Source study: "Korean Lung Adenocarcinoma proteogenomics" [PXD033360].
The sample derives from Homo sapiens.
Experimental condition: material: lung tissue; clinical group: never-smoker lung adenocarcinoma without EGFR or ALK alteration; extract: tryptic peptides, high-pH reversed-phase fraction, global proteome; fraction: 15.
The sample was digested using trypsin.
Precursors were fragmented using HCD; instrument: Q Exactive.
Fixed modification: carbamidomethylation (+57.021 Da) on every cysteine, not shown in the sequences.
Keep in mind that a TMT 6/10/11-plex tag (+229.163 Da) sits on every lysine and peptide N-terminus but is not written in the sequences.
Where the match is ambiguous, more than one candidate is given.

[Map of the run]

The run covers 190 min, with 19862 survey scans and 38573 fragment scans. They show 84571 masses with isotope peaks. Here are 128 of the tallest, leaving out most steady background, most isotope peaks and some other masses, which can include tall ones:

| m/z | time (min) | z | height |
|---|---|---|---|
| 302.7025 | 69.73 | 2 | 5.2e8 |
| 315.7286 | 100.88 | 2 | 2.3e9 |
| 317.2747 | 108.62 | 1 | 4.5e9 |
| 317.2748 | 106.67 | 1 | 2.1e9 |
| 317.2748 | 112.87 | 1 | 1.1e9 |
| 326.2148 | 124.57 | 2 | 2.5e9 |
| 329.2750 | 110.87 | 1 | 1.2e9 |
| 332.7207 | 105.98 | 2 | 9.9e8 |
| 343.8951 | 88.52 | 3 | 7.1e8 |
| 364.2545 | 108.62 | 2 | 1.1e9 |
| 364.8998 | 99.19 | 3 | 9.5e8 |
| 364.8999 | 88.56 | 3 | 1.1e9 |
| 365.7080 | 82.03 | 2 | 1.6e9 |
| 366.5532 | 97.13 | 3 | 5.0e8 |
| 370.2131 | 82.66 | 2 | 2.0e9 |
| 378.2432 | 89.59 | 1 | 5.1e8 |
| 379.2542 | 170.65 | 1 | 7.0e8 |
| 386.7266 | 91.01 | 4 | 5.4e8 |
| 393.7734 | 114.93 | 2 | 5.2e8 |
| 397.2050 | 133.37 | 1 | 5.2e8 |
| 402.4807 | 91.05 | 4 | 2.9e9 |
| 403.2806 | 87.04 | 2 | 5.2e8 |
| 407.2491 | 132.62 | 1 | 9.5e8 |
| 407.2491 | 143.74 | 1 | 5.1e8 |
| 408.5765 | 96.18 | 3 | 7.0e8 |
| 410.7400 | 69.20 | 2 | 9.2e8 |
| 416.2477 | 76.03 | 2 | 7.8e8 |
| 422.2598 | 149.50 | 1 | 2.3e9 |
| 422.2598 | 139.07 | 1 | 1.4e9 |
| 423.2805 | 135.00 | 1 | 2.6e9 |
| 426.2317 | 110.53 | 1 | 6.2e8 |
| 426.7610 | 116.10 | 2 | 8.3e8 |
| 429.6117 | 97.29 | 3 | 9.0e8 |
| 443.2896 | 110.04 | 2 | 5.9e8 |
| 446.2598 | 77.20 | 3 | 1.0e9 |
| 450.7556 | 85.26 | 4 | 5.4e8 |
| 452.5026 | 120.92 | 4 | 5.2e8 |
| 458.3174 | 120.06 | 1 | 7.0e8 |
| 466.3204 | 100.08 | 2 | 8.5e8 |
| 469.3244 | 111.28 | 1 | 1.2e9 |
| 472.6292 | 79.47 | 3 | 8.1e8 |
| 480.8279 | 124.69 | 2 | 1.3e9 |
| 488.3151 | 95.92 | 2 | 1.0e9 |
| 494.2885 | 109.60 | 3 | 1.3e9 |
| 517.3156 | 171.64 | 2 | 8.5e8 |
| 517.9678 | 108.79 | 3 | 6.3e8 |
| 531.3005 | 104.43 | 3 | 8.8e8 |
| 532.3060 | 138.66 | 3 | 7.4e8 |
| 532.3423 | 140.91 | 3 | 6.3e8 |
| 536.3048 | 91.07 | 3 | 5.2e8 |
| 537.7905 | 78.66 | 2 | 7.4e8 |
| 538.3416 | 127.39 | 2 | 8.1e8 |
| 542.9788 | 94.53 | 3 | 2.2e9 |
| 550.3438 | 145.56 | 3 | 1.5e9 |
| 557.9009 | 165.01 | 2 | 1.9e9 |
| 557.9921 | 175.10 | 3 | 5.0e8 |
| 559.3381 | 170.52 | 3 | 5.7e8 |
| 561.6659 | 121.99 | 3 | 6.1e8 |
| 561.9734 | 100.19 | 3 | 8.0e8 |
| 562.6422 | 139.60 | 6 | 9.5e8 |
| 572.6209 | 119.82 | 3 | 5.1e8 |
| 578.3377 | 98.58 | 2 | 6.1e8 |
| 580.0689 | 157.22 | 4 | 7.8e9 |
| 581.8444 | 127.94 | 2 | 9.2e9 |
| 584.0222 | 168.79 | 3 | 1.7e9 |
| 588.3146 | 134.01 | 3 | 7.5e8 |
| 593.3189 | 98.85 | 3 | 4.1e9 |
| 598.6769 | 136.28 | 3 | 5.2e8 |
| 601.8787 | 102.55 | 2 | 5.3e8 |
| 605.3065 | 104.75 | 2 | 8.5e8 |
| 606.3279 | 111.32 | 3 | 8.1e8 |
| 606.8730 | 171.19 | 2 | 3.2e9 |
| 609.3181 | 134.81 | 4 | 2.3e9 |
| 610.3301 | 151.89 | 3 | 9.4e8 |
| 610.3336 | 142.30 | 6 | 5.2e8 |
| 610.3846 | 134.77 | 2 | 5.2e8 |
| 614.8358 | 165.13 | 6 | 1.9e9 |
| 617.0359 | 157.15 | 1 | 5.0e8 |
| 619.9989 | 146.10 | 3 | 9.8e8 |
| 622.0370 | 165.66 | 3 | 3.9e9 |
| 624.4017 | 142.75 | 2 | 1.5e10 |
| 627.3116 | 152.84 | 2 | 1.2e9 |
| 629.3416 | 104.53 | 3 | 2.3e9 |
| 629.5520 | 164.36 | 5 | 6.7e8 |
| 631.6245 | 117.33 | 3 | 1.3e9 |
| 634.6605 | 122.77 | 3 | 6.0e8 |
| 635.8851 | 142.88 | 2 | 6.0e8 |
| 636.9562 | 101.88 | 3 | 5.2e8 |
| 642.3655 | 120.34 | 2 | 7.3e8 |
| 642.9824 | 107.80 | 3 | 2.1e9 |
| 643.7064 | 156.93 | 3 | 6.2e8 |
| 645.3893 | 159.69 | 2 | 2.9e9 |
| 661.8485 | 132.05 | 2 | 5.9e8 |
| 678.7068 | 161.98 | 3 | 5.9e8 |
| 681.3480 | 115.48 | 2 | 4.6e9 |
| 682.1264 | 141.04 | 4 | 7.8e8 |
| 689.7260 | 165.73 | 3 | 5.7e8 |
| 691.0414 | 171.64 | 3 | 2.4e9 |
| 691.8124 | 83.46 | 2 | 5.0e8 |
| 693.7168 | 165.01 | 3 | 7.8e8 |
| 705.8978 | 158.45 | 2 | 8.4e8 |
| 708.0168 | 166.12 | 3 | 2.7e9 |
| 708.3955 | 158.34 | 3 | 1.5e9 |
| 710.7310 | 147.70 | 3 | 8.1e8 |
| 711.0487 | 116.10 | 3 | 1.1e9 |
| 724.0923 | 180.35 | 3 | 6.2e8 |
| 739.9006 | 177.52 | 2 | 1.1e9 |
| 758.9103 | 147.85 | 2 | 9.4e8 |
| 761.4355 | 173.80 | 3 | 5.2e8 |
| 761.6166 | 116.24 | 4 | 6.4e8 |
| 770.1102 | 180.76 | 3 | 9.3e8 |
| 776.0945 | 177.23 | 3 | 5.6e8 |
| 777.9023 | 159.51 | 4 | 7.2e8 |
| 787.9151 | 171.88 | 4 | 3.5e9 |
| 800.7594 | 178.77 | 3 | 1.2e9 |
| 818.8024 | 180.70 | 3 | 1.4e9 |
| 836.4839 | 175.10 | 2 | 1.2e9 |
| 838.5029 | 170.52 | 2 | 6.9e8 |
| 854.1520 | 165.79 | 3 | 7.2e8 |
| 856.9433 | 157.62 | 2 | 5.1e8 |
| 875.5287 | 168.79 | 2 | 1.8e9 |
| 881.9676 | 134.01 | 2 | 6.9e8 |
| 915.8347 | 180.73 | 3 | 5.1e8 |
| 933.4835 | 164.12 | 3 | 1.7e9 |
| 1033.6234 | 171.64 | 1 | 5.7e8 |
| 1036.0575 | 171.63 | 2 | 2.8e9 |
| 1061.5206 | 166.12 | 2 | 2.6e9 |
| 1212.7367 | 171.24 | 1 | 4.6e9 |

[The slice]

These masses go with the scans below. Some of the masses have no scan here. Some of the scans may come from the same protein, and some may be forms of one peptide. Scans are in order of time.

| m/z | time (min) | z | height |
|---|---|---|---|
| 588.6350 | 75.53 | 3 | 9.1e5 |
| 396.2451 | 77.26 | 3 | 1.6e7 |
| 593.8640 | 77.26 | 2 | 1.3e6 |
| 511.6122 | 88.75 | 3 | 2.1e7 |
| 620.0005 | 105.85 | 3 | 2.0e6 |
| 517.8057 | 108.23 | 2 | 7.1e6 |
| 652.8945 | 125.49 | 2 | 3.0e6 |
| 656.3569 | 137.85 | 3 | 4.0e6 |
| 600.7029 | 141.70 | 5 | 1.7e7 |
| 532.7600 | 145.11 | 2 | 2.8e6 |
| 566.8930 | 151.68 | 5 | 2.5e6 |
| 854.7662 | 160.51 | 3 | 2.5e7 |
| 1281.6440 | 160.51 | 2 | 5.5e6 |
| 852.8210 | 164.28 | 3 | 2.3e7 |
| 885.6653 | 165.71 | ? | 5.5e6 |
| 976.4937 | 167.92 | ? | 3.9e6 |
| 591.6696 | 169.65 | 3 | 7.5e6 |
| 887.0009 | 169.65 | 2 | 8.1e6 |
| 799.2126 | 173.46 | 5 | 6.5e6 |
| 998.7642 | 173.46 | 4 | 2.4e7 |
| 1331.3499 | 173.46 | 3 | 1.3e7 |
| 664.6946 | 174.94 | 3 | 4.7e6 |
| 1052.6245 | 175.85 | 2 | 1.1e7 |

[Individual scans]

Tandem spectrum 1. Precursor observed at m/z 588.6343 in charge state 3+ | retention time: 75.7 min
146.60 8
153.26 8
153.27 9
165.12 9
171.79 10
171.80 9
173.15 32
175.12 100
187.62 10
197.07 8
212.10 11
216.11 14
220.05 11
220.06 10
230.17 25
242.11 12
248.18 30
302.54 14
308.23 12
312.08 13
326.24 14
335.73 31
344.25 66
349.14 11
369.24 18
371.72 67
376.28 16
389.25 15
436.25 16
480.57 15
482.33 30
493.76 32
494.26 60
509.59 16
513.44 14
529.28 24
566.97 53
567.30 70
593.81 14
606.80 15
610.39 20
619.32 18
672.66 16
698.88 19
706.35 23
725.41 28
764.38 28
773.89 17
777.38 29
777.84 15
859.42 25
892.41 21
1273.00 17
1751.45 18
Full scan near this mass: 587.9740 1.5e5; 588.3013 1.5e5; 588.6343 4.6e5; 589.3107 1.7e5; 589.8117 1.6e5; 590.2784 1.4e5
Fragment annotation:
mz,ion
175.12,y_1 +R
619.32,y_5
706.35,y_6 +S
777.38,y_7 +A
892.41,y_8 +D
371.72,b_4^2
436.25,b_5^2 +E
493.76,b_6^2 +D
529.28,b_7^2 +A
482.33,b_2-NH3
610.39,b_3-NH3
725.41,b_4-NH3
230.17,cleaved tag
494.26,b_6^2 M+1
Ranked matches: {"RLQDEDASSTQQR with an M+1 precursor": "99%"}
Protein: R3H domain-containing protein 1 (R3HDM1, Q15032)

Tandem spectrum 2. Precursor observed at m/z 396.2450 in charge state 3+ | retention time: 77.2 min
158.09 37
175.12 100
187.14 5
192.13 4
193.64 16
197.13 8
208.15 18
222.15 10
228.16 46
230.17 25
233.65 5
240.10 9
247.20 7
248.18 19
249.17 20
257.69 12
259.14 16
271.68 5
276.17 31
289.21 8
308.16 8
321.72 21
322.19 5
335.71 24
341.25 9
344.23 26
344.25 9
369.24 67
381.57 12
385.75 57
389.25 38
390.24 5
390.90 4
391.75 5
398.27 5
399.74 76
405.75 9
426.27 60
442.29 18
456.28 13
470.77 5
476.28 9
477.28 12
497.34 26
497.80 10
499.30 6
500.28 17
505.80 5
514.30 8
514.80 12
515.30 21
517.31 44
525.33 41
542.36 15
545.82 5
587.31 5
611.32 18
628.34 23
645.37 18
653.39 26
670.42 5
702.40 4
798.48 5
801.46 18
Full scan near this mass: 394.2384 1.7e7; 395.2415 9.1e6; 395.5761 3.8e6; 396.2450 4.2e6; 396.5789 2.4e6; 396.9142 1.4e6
Fragment annotation:
mz,ion
175.12,y_1 +R
276.17,y_2 +T
389.25,y_3 +L
517.31,y_4 +Q
645.37,y_5 +Q
801.46,y_7 +GV
193.64,b_1^2 +R
222.15,b_2^2 +G
542.36,b_3 +V
271.68,b_3^2
670.42,b_4 +Q
335.71,b_4^2
798.48,b_5 +Q
399.74,b_5^2
456.28,b_6^2 +L
158.09,y_1-NH3
259.14,y_2-NH3
499.30,y_4-H2O
500.28,y_4-NH3
628.34,y_5-NH3
426.27,b_2-NH3
525.33,b_3-NH3
653.39,b_4-NH3
497.80,b_7-H2O^2
390.24,prec-H2O^3
230.17,cleaved tag
Ranked matches: {"RGVQQLTR": "99%"}
Protein: SCY1-like protein 2 (SCYL2, Q6P3W7)

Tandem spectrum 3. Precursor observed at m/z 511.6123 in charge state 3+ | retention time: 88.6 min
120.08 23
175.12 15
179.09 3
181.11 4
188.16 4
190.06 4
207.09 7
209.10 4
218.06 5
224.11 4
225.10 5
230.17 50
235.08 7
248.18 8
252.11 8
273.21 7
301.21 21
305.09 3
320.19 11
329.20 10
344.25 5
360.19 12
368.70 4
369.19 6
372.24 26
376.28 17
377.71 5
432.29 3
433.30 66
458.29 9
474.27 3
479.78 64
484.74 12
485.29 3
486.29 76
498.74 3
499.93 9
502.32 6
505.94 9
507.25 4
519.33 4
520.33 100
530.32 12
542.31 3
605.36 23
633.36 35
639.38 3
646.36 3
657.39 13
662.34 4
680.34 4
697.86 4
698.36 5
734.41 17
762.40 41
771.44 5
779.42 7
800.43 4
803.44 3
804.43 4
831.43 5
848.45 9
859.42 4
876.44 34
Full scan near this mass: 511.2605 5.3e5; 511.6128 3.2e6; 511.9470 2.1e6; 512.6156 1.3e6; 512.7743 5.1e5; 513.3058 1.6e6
Fragment annotation:
mz,ion
376.28,y_1 +K
433.30,y_2 +G
520.33,y_3 +S
657.39,y_4 +H
329.20,y_4^2
771.44,y_5 +N
301.21,b_1 +A
372.24,b_2 +A
486.29,b_3 +N
633.36,b_4 +F
762.40,b_5 +E
876.44,b_6 +N
507.25,b_7^2 +H
502.32,y_3-H2O
639.38,y_4-H2O
320.19,y_4-H2O^2
377.71,y_5-NH3^2
859.42,b_6-NH3
498.74,b_7-NH3^2
273.21,a_1
344.25,a_2
458.29,a_3
605.36,a_4
734.41,a_5
848.45,a_6
505.94,prec-NH3^3
207.09,int(HS-H2O)
224.11,int(NH-CO)
225.10,int(HS)
252.11,int(NH)
120.08,imm. F
230.17,cleaved tag
Ranked matches: {"AANFENHSGK": "99%"}
Protein: Vinculin (VCL, P18206)

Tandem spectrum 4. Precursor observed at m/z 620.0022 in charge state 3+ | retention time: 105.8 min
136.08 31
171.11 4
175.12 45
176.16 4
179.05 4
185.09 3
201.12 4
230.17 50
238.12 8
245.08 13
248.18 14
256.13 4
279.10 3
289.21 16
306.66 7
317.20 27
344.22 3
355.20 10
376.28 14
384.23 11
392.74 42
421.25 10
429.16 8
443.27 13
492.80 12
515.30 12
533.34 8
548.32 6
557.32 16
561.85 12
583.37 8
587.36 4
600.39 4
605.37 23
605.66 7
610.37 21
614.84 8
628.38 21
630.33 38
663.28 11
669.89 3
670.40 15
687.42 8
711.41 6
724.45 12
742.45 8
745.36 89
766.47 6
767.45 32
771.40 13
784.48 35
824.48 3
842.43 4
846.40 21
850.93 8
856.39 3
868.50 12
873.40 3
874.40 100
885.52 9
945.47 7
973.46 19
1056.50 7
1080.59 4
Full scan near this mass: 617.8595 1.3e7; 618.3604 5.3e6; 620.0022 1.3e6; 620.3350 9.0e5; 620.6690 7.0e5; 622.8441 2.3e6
Fragment annotation:
mz,ion
175.12,y_1 +R
600.39,y_5
687.42,y_6 +S
344.22,y_6^2
784.48,y_7 +P
392.74,y_7^2
885.52,y_8 +T
443.27,y_8^2
492.80,y_9^2 +V
557.32,y_10^2 +E
614.84,y_11^2 +D
771.40,y_14^2 +PTD
317.20,b_1 +S
515.30,b_3 +PT
630.33,b_4 +D
745.36,b_5 +D
874.40,b_6 +E
973.46,b_7 +V
583.37,y_5-NH3
670.40,y_6-NH3
766.47,y_7-H2O
767.45,y_7-NH3
384.23,y_7-NH3^2
868.50,y_8-NH3
548.32,y_10-H2O^2
856.39,b_6-H2O
1056.50,b_8-H2O
289.21,a_1
846.40,a_6
945.47,a_7
171.11,int(AV)
185.09,int(PS)
201.12,int(VT)
238.12,int(PSA-H2O)
245.08,int(DE)
256.13,int(PSA)
355.20,int(PSAV)
429.16,int(PTDD)
610.37,int(PSAVVR)
230.17,cleaved tag
Ranked matches: {"SPTDDEVTPSAVVRR": "99%"}
Protein: Pleckstrin homology domain-containing family A member 6 (PLEKHA6, Q9Y2H5)

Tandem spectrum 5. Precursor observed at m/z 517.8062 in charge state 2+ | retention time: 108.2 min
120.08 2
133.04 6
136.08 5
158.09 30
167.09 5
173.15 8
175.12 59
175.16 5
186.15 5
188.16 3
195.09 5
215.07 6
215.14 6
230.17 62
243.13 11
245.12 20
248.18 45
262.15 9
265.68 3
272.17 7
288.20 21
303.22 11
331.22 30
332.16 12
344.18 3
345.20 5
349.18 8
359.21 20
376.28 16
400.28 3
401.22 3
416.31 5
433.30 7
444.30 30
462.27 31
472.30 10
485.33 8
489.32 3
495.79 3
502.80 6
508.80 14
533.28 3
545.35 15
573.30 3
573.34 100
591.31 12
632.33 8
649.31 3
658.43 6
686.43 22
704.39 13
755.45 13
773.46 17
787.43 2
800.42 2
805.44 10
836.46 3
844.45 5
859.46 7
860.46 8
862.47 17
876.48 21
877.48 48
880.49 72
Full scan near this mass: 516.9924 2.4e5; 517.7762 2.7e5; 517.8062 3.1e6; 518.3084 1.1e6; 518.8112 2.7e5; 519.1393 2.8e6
Fragment annotation:
mz,ion
175.12,y_1 +R
262.15,y_2 +S
349.18,y_3 +S
462.27,y_4 +I
591.31,y_5 +E
704.39,y_6 +L
331.22,b_1 +T
444.30,b_2 +L
573.34,b_3 +E
686.43,b_4 +I
773.46,b_5 +S
158.09,y_1-NH3
245.12,y_2-NH3
332.16,y_3-NH3
573.30,y_5-H2O
755.45,b_5-H2O
303.22,a_1
416.31,a_2
545.35,a_3
658.43,a_4
508.80,prec-H2O^2
215.14,int(LE-CO)
243.13,int(LE)
230.17,cleaved tag
Ranked matches: {"TLEISSR": "95%"}
Protein: Interferon-induced GTP-binding protein Mx1 (MX1, P20591) (or a close relative)

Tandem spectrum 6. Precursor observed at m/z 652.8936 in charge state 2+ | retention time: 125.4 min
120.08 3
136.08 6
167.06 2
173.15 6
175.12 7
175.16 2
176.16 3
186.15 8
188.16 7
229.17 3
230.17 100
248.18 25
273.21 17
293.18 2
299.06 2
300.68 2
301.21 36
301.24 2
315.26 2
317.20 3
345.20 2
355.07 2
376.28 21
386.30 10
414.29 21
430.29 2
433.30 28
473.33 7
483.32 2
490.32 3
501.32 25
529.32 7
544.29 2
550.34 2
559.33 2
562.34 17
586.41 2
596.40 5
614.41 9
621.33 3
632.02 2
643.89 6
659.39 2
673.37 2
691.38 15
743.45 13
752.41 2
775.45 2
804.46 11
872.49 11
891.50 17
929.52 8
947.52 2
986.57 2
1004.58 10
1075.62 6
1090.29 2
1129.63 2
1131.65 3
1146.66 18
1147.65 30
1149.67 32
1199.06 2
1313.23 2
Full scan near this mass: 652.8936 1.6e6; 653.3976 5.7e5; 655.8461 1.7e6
Fragment annotation:
mz,ion
376.28,y_1 +K
433.30,y_2 +G
562.34,y_3 +E
691.38,y_4 +E
804.46,y_5 +I
891.50,y_6 +S
1004.58,y_7 +L
301.21,b_1 +A
414.29,b_2 +L
501.32,b_3 +S
614.41,b_4 +I
743.45,b_5 +E
872.49,b_6 +E
929.52,b_7 +G
673.37,y_4-H2O
986.57,y_7-H2O
483.32,b_3-H2O
596.40,b_4-H2O
273.21,a_1
386.30,a_2
473.33,a_3
586.41,a_4
643.89,prec-H2O^2
230.17,cleaved tag
Ranked matches: {"ALSIEEGK": "99%"}
Protein: Laminin subunit alpha-4 (LAMA4, Q16363)

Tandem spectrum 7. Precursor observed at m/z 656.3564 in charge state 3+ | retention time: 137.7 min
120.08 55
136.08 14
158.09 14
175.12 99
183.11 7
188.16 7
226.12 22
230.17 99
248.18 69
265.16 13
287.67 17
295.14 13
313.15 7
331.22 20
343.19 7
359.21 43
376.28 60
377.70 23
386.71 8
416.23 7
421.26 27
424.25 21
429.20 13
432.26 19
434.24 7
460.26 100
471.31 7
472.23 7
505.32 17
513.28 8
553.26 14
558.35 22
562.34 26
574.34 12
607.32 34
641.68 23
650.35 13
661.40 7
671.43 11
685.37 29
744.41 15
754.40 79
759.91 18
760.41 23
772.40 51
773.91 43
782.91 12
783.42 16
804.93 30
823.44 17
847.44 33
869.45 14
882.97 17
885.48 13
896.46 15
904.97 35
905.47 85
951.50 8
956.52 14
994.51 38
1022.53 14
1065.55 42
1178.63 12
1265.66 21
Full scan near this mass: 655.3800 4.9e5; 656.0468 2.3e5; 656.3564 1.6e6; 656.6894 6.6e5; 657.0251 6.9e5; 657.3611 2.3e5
Fragment annotation:
mz,ion
175.12,y_1 +R
421.26,y_3 +VF
607.32,y_5 +GE
754.40,y_13^2
804.93,y_14^2 +T
359.21,b_1 +E
460.26,b_2 +T
685.37,b_4 +PQ
772.40,b_5 +S
885.48,b_6 +L
956.52,b_7 +A
773.91,b_12^2
823.44,b_13^2 +V
158.09,y_1-NH3
847.44,y_7-NH3
994.51,y_8-NH3
1065.55,y_9-NH3
1178.63,y_10-NH3
1265.66,y_11-NH3
331.22,a_1
432.26,a_2
744.41,a_5
650.35,prec-H2O^3
226.12,int(PQ)
295.14,int(PQS-H2O)
313.15,int(PQS)
120.08,imm. F
230.17,cleaved tag
Ranked matches: {"ETPQSLAFTRGEVFR": "99%"}
Protein: Tight junction protein 2 (TJP2, Q9UDY2)

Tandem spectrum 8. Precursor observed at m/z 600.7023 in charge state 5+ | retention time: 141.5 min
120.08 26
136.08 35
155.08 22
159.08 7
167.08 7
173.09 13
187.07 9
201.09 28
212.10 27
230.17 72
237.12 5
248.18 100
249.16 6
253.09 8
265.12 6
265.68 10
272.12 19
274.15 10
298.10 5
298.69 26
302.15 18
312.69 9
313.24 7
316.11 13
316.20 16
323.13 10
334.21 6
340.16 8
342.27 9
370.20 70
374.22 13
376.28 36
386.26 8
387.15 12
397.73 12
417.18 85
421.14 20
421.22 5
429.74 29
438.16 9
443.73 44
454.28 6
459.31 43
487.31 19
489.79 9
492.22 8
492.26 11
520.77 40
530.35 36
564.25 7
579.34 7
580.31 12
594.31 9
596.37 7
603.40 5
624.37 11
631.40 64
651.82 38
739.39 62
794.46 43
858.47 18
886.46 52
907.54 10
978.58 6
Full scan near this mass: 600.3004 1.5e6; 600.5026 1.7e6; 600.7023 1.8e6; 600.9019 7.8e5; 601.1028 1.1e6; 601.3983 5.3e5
Fragment annotation:
mz,ion
376.28,y_1 +K
858.47,y_5
429.74,y_5^2
374.22,b_2 +GS
487.31,b_3 +I
624.37,b_4 +H
312.69,b_4^2
739.39,b_5 +D
370.20,b_5^2
886.46,b_6 +F
443.73,b_6^2
492.26,b_7^2 +P
520.77,b_8^2 +G
594.31,b_9^2 +F
651.82,b_10^2 +D
530.35,y_3-CH4SO
631.40,y_4-CH4SO
794.46,y_5-CH4SO
397.73,y_5-CH4SO^2
421.22,y_5-NH3^2
907.54,y_6-CH4SO
978.58,y_7-CH4SO
459.31,a_3
596.37,a_4
155.08,int(PG)
159.08,int(DA-CO)
173.09,int(TA)
187.07,int(DA)
201.09,int(AE)
212.10,int(PN)
237.12,int(YT-CO)
253.09,int(HD)
265.12,int(YT)
272.12,int(AEA)
298.10,int(DAE-H2O)
302.15,int(FPG)
316.11,int(DAE)
340.16,int(PNQ)
387.15,int(DAEA)
417.18,int(DFPG)
120.08,imm. F
136.08,imm. Y
230.17,cleaved tag
Ranked matches: {"GSIHDFPGFDPNQDAEALYTAM(ox)K with an M+1 precursor": "95%"}
Protein: Annexin A6 (ANXA6, P08133)

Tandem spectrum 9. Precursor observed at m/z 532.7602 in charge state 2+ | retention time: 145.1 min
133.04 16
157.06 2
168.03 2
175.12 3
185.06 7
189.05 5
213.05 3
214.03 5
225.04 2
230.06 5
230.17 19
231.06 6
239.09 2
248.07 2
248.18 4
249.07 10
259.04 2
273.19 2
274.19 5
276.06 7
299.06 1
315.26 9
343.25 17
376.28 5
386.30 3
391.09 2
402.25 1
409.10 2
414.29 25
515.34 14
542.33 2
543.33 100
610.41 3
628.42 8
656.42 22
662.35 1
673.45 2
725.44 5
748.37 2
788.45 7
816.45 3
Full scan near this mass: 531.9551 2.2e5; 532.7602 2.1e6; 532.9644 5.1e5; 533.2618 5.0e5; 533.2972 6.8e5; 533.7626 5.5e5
Fragment annotation:
mz,ion
249.07,y_2 +DD
409.10,y_3 +C
343.25,b_1 +I
414.29,b_2 +A
543.33,b_3 +E
656.42,b_4 +L
816.45,b_5 +C
231.06,y_2-H2O
391.09,y_3-H2O
315.26,a_1
386.30,a_2
515.34,a_3
628.42,a_4
788.45,a_5
248.07,int(CD-CO)
276.06,int(CD)
133.04,imm. C(cam)
230.17,cleaved tag
Ranked matches: {"IAELCDD": "95%"}
Protein: Vinculin (VCL, P18206)

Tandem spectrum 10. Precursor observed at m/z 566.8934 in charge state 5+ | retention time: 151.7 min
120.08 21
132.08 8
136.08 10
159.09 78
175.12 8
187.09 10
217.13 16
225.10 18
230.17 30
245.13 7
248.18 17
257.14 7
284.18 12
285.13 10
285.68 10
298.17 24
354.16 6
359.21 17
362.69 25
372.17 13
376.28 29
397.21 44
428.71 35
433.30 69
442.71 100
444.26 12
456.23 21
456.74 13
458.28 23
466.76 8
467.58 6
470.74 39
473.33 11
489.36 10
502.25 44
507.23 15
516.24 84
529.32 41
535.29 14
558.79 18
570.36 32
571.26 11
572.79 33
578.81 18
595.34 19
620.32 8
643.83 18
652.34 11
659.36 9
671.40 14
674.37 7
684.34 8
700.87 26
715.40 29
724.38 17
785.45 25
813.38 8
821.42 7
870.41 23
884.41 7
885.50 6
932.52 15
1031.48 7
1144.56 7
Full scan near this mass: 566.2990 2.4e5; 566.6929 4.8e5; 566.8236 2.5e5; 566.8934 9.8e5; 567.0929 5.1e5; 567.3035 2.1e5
Fragment annotation:
mz,ion
376.28,y_1 +K
433.30,y_2 +G
570.36,y_3 +H
285.68,y_3^2
671.40,y_4 +T
785.45,y_5 +N
932.52,y_6 +F
466.76,y_6^2
535.29,y_7^2 +H
578.81,y_8^2 +S
652.34,y_9^2 +F
700.87,y_10^2 +P
467.58,y_10^3
359.21,b_1 +E
458.28,b_2 +V
595.34,b_3 +H
298.17,b_3^2
724.38,b_4 +E
362.69,b_4^2
884.41,b_5 +C
442.71,b_5^2
1031.48,b_6 +F
516.24,b_6^2
1144.56,b_7 +L
572.79,b_7^2
643.83,y_9-NH3^2
507.23,b_6-H2O^2
217.13,int(PF-CO)
225.10,int(SH)
245.13,int(PF)
257.14,int(HF-CO)
285.13,int(HF)
354.16,int(FSH-H2O)
372.17,int(FSH)
120.08,imm. F
159.09,imm. W
230.17,cleaved tag
Ranked matches: {"EVHECFLWVPFSHFNTHGK with an M+1 precursor": "99%"}
Protein: TBC1 domain family member 8B (TBC1D8B, Q0IIM8)

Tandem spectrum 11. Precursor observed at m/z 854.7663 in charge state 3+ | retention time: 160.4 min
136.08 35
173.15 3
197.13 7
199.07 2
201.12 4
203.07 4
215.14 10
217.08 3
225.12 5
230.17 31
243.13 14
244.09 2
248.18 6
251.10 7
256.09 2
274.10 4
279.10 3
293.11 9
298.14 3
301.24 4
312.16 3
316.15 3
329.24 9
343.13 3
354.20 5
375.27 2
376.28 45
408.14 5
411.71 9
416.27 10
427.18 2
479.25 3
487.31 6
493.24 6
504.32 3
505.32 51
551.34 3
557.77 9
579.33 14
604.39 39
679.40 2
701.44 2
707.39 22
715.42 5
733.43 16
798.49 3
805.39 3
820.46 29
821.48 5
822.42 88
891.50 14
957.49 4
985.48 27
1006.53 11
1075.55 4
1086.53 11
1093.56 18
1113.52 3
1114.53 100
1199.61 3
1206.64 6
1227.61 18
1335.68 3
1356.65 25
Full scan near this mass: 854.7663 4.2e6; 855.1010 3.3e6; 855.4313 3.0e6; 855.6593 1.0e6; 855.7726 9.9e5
Fragment annotation:
mz,ion
376.28,y_1 +K
505.32,y_2 +E
604.39,y_3 +V
733.43,y_4 +E
820.46,y_5 +S
891.50,y_6 +A
1006.53,y_7 +D
1093.56,y_8 +S
1206.64,y_9 +I
1335.68,y_10 +E
329.24,b_1 +V
416.27,b_2 +S
579.33,b_3 +Y
707.39,b_4 +Q
822.42,b_5 +D
985.48,b_6 +Y
1114.53,b_7 +E
1227.61,b_8 +I
1356.65,b_9 +E
487.31,y_2-H2O
715.42,y_4-H2O
1075.55,y_8-H2O
805.39,b_5-NH3
301.24,a_1
551.34,a_3
679.40,a_4
957.49,a_6
1086.53,a_7
1199.61,a_8
199.07,int(SE-H2O)
201.12,int(IS)
203.07,int(SD)
215.14,int(EI-CO)
217.08,int(SE)
225.12,int(EI-H2O)
243.13,int(EI)
244.09,int(QD)
251.10,int(SY)
256.09,int(SDA-H2O)
274.10,int(SDA)
279.10,int(DY)
293.11,int(YE)
298.14,int(ISD-H2O)
316.15,int(ISD)
408.14,int(DYE)
136.08,imm. Y
230.17,cleaved tag
Ranked matches: {"VSYQDYEIEISDASEVEK": "99%"}
Protein: Interferon-induced GTP-binding protein Mx1 (MX1, P20591)

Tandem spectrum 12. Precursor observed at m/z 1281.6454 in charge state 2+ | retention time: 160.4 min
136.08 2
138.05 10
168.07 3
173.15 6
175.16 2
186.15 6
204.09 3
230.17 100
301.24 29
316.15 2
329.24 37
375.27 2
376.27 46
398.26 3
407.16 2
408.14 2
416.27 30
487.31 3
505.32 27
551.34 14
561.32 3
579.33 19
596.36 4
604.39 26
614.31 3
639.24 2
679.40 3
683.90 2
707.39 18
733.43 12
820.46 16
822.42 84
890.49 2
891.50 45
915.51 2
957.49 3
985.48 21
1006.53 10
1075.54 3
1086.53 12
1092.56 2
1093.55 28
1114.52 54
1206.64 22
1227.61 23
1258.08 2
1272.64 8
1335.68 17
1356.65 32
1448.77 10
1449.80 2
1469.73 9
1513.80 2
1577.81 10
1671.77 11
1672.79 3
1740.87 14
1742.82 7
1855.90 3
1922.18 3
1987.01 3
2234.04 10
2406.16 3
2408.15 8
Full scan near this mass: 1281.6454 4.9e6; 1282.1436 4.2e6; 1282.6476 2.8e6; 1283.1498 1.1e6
The same neutral mass as scan 11, in a different charge state and at about the same time. Recurring here: that scan's y_3, y_4, y_5, y_6, y_7, y_8, y_9 and y_10.
Fragment annotation:
mz,ion
376.27,y_1 +K
505.32,y_2 +E
604.39,y_3 +V
733.43,y_4 +E
820.46,y_5 +S
891.50,y_6 +A
1006.53,y_7 +D
1093.55,y_8 +S
1206.64,y_9 +I
1335.68,y_10 +E
1448.77,y_11 +I
1577.81,y_12 +E
1740.87,y_13 +Y
1855.90,y_14 +D
2234.04,y_17 +SYQ
329.24,b_1 +V
416.27,b_2 +S
579.33,b_3 +Y
707.39,b_4 +Q
822.42,b_5 +D
985.48,b_6 +Y
1114.52,b_7 +E
1227.61,b_8 +I
1356.65,b_9 +E
1469.73,b_10 +I
1742.82,b_13 +SDA
487.31,y_2-H2O
1075.54,y_8-H2O
398.26,b_2-H2O
561.32,b_3-H2O
301.24,a_1
551.34,a_3
679.40,a_4
957.49,a_6
1086.53,a_7
1272.64,prec-H2O^2
316.15,int(ISD)
407.16,int(YQD)
408.14,int(DYE)
136.08,imm. Y
230.17,cleaved tag
Ranked matches: {"VSYQDYEIEISDASEVEK": "99%"}
Protein: Interferon-induced GTP-binding protein Mx1 (MX1, P20591)

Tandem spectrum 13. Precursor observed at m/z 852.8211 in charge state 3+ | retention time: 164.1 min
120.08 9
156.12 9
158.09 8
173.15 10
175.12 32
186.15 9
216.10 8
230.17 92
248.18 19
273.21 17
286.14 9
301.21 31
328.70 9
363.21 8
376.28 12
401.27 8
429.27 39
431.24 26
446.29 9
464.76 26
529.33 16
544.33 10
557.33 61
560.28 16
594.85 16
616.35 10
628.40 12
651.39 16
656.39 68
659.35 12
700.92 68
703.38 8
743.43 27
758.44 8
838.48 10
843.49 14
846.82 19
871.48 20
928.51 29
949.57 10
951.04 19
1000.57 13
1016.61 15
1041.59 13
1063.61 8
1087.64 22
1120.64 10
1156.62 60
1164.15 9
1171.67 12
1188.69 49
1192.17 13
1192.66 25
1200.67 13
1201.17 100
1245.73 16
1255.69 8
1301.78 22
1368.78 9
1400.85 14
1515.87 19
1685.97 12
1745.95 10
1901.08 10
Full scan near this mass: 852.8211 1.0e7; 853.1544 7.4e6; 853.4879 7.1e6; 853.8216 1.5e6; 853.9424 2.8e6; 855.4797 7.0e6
Fragment annotation:
mz,ion
175.12,y_1 +R
431.24,y_4 +NAA
560.28,y_5 +E
659.35,y_6 +V
1016.61,y_7 +K
1087.64,y_8 +A
544.33,y_8^2
1188.69,y_9 +T
594.85,y_9^2
1301.78,y_10 +L
651.39,y_10^2
1400.85,y_11 +V
700.92,y_11^2
1515.87,y_12 +D
758.44,y_12^2
1685.97,y_14 +GL
843.49,y_14^2
1901.08,y_16 +SQ
951.04,y_16^2
1000.57,y_17^2 +V
301.21,b_1 +A
429.27,b_2 +Q
557.33,b_3 +Q
656.39,b_4 +V
743.43,b_5 +S
871.48,b_6 +Q
928.51,b_7 +G
1041.59,b_8 +L
1156.62,b_9 +D
1255.69,b_10 +V
1368.78,b_11 +L
949.57,b_14^2 +TAK
1063.61,b_16^2 +VE
1120.64,b_17^2 +N
158.09,y_1-NH3
1171.67,y_9-NH3
273.21,a_1
401.27,a_2
529.33,a_3
628.40,a_4
846.82,prec-H2O^3
216.10,int(SQ)
286.14,int(GLD)
230.17,cleaved tag
Ranked matches: {"AQQVSQGLDVLTAKVENAAR": "99%"}
Protein: Vinculin (VCL, P18206)

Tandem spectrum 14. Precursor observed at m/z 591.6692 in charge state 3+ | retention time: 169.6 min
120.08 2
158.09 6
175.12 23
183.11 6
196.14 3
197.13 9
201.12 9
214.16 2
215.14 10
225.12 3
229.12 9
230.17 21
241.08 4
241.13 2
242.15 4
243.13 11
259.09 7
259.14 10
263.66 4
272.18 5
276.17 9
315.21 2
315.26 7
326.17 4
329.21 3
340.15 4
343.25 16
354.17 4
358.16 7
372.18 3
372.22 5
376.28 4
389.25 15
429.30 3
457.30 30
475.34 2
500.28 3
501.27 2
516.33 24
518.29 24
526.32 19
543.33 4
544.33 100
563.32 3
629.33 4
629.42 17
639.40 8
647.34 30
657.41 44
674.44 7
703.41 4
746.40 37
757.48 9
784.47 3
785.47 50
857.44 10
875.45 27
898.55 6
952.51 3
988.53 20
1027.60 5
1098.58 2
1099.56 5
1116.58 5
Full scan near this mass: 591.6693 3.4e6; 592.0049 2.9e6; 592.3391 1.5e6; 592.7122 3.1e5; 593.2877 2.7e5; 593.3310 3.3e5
Fragment annotation:
mz,ion
175.12,y_1 +R
276.17,y_2 +T
389.25,y_3 +L
518.29,y_4 +E
647.34,y_5 +E
746.40,y_6 +V
875.45,y_7 +E
988.53,y_8 +L
1116.58,y_9 +Q
343.25,b_1 +I
457.30,b_2 +N
544.33,b_3 +S
657.41,b_4 +L
785.47,b_5 +Q
898.55,b_6 +L
1027.60,b_7 +E
158.09,y_1-NH3
259.14,y_2-NH3
372.22,y_3-NH3
500.28,y_4-H2O
501.27,y_4-NH3
629.33,y_5-H2O
857.44,y_7-H2O
1098.58,y_9-H2O
1099.56,y_9-NH3
526.32,b_3-H2O
639.40,b_4-H2O
315.26,a_1
429.30,a_2
516.33,a_3
629.42,a_4
757.48,a_5
183.11,int(SL-H2O)
197.13,int(LT-H2O)
201.12,int(SL)
214.16,int(LQ-CO)
215.14,int(LT)
225.12,int(LE-H2O)
229.12,int(EV)
241.08,int(EE-H2O)
242.15,int(LQ)
243.13,int(LE)
259.09,int(EE)
340.15,int(EVE-H2O)
354.17,int(EEL-H2O)
358.16,int(EVE)
372.18,int(EEL)
230.17,cleaved tag
Ranked matches: {"INSLQLEVEELTR": "99%"}
Protein: Isoform 3 of Protein RUFY3 (RUFY3, Q7L099-3) (or a close relative)

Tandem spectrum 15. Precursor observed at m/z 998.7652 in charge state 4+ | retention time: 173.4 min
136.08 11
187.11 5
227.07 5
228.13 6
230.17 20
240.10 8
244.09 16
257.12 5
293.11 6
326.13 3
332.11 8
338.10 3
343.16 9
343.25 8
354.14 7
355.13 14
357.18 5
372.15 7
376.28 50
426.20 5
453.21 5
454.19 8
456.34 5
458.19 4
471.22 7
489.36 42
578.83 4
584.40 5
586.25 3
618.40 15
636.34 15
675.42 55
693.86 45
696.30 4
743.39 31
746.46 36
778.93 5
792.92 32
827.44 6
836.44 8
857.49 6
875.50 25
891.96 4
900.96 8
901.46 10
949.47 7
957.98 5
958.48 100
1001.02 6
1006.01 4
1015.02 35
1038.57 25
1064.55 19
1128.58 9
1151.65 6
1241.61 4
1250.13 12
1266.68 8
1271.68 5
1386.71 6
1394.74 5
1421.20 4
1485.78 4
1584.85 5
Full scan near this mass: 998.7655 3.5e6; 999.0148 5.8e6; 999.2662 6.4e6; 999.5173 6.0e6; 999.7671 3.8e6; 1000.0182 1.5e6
Fragment annotation:
mz,ion
376.28,y_1 +K
489.36,y_2 +L
618.40,y_3 +E
675.42,y_4 +G
746.46,y_5 +A
875.50,y_6 +E
1038.57,y_7 +Y
1151.65,y_8 +L
1266.68,y_9 +D
1394.74,y_10 +Q
343.25,b_1 +L
456.34,b_2 +L
584.40,b_3 +Q
578.83,b_8^2
1271.68,b_9 +D
636.34,b_9^2
1386.71,b_10 +D
693.86,b_10^2
1485.78,b_11 +V
743.39,b_11^2
1584.85,b_12 +V
792.92,b_12^2
836.44,b_13^2 +S
900.96,b_14^2 +E
958.48,b_15^2 +D
1015.02,b_16^2 +L
1064.55,b_17^2 +V
1128.58,b_18^2 +Q
1250.13,b_20^2 +QD
1421.20,b_23^2 +VQD
857.49,y_6-H2O
827.44,b_13-H2O^2
891.96,b_14-H2O^2
949.47,b_15-H2O^2
1006.01,b_16-H2O^2
1241.61,b_20-NH3^2
187.11,int(VS)
228.13,int(VQ)
244.09,int(QD)
257.12,int(QQ)
293.11,int(YE)
332.11,int(SED)
343.16,int(QDV)
357.18,int(QDL)
372.15,int(QQD)
458.19,int(DVQD)
471.22,int(VQQD)
136.08,imm. Y
230.17,cleaved tag
901.46,b_14^2 M+1
Ranked matches: {"LLQGTREEDDVVSEDLVQQDVQDLYEAGELK": "99%"}
Protein: Annexin A6 (ANXA6, P08133)

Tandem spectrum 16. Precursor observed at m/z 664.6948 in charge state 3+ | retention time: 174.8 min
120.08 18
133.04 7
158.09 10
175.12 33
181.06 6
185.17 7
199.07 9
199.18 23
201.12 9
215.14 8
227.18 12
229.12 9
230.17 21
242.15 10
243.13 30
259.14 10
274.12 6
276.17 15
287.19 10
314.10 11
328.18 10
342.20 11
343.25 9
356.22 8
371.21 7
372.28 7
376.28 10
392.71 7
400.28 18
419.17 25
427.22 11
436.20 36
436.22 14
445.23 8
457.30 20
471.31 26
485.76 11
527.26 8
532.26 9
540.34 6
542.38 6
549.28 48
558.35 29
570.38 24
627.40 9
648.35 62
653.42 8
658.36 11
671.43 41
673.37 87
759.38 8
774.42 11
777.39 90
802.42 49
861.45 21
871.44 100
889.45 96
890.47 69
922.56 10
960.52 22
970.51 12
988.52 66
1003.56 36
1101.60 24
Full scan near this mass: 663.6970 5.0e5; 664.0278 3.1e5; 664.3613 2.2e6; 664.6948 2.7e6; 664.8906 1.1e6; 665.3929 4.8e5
Fragment annotation:
mz,ion
175.12,y_1 +R
276.17,y_2 +T
436.20,y_3 +C
549.28,y_4 +L
648.35,y_5 +V
777.39,y_6 +E
890.47,y_7 +I
1003.56,y_8 +L
287.19,b_1 +G
400.28,b_2 +L
457.30,b_3 +G
558.35,b_4 +T
673.37,b_5 +D
802.42,b_6 +E
889.45,b_7 +S
988.52,b_8 +V
1101.60,b_9 +L
158.09,y_1-NH3
259.14,y_2-NH3
419.17,y_3-NH3
532.26,y_4-NH3
759.38,y_6-H2O
871.44,b_7-H2O
970.51,b_8-H2O
372.28,a_2
774.42,a_6
861.45,a_7
960.52,a_8
658.36,prec-H2O^3
199.18,int(LI-CO)
201.12,int(EV-CO)
215.14,int(IE-CO)
227.18,int(LI)
229.12,int(EV)
243.13,int(IE)
274.12,int(LC)
342.20,int(IEV)
356.22,int(LIE)
133.04,imm. C(cam)
230.17,cleaved tag
Ranked matches: {"GLGTDESVLIEVLCTR with an M+1 precursor": "99%"}
Protein: Annexin A13 (ANXA13, P27216)

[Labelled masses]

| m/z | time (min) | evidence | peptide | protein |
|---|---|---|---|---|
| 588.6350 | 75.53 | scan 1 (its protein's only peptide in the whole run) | RLQDEDASSTQQR with an M+1 precursor | R3HDM1 (rests on one peptide) |
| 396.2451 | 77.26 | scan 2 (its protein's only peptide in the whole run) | RGVQQLTR | SCYL2 (rests on one peptide) |
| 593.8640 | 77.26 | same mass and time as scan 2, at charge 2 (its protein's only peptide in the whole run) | RGVQQLTR | SCYL2 (rests on one peptide) |
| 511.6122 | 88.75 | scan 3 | AANFENHSGK | VCL |
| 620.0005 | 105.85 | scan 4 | SPTDDEVTPSAVVRR | PLEKHA6 |
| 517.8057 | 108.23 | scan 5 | TLEISSR | MX1 (or a close relative) |
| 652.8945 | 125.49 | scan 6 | ALSIEEGK | LAMA4 |
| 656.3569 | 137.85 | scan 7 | ETPQSLAFTRGEVFR | TJP2 |
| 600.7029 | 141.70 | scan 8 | GSIHDFPGFDPNQDAEALYTAM(ox)K with an M+1 precursor | ANXA6 |
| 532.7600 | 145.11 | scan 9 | IAELCDD | VCL |
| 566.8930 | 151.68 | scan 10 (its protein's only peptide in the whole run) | EVHECFLWVPFSHFNTHGK with an M+1 precursor | TBC1D8B (rests on one peptide) |
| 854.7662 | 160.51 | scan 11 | VSYQDYEIEISDASEVEK | MX1 |
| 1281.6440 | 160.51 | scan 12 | VSYQDYEIEISDASEVEK | MX1 |
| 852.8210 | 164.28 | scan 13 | AQQVSQGLDVLTAKVENAAR | VCL |
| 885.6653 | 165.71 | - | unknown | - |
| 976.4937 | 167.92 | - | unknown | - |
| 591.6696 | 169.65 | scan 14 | INSLQLEVEELTR | RUFY3 (or a close relative) |
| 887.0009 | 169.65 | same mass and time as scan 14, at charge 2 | INSLQLEVEELTR | RUFY3 (or a close relative) |
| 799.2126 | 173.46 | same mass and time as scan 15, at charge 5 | LLQGTREEDDVVSEDLVQQDVQDLYEAGELK | ANXA6 |
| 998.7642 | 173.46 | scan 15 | LLQGTREEDDVVSEDLVQQDVQDLYEAGELK | ANXA6 |
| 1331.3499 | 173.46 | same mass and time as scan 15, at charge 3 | LLQGTREEDDVVSEDLVQQDVQDLYEAGELK | ANXA6 |
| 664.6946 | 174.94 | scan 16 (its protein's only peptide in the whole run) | GLGTDESVLIEVLCTR with an M+1 precursor | ANXA13 (rests on one peptide) |
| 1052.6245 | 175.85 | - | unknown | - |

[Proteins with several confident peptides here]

- Scans 3, 9 and 13: 3 peptides of Vinculin (VCL, P18206). These scans cover residues 353-372, 418-424 and 630-639 of its 1134 residues.
- Scans 5, 11 and 12: 2 peptides of Interferon-induced GTP-binding protein Mx1 (MX1, P20591). These scans cover residues 124-141 and 163-169 of its 662 residues. 1 of the peptides could also come from a close relative.
- Scans 8 and 15: 2 peptides of Annexin A6 (ANXA6, P08133). These scans cover residues 12-34 and 161-191 of its 673 residues.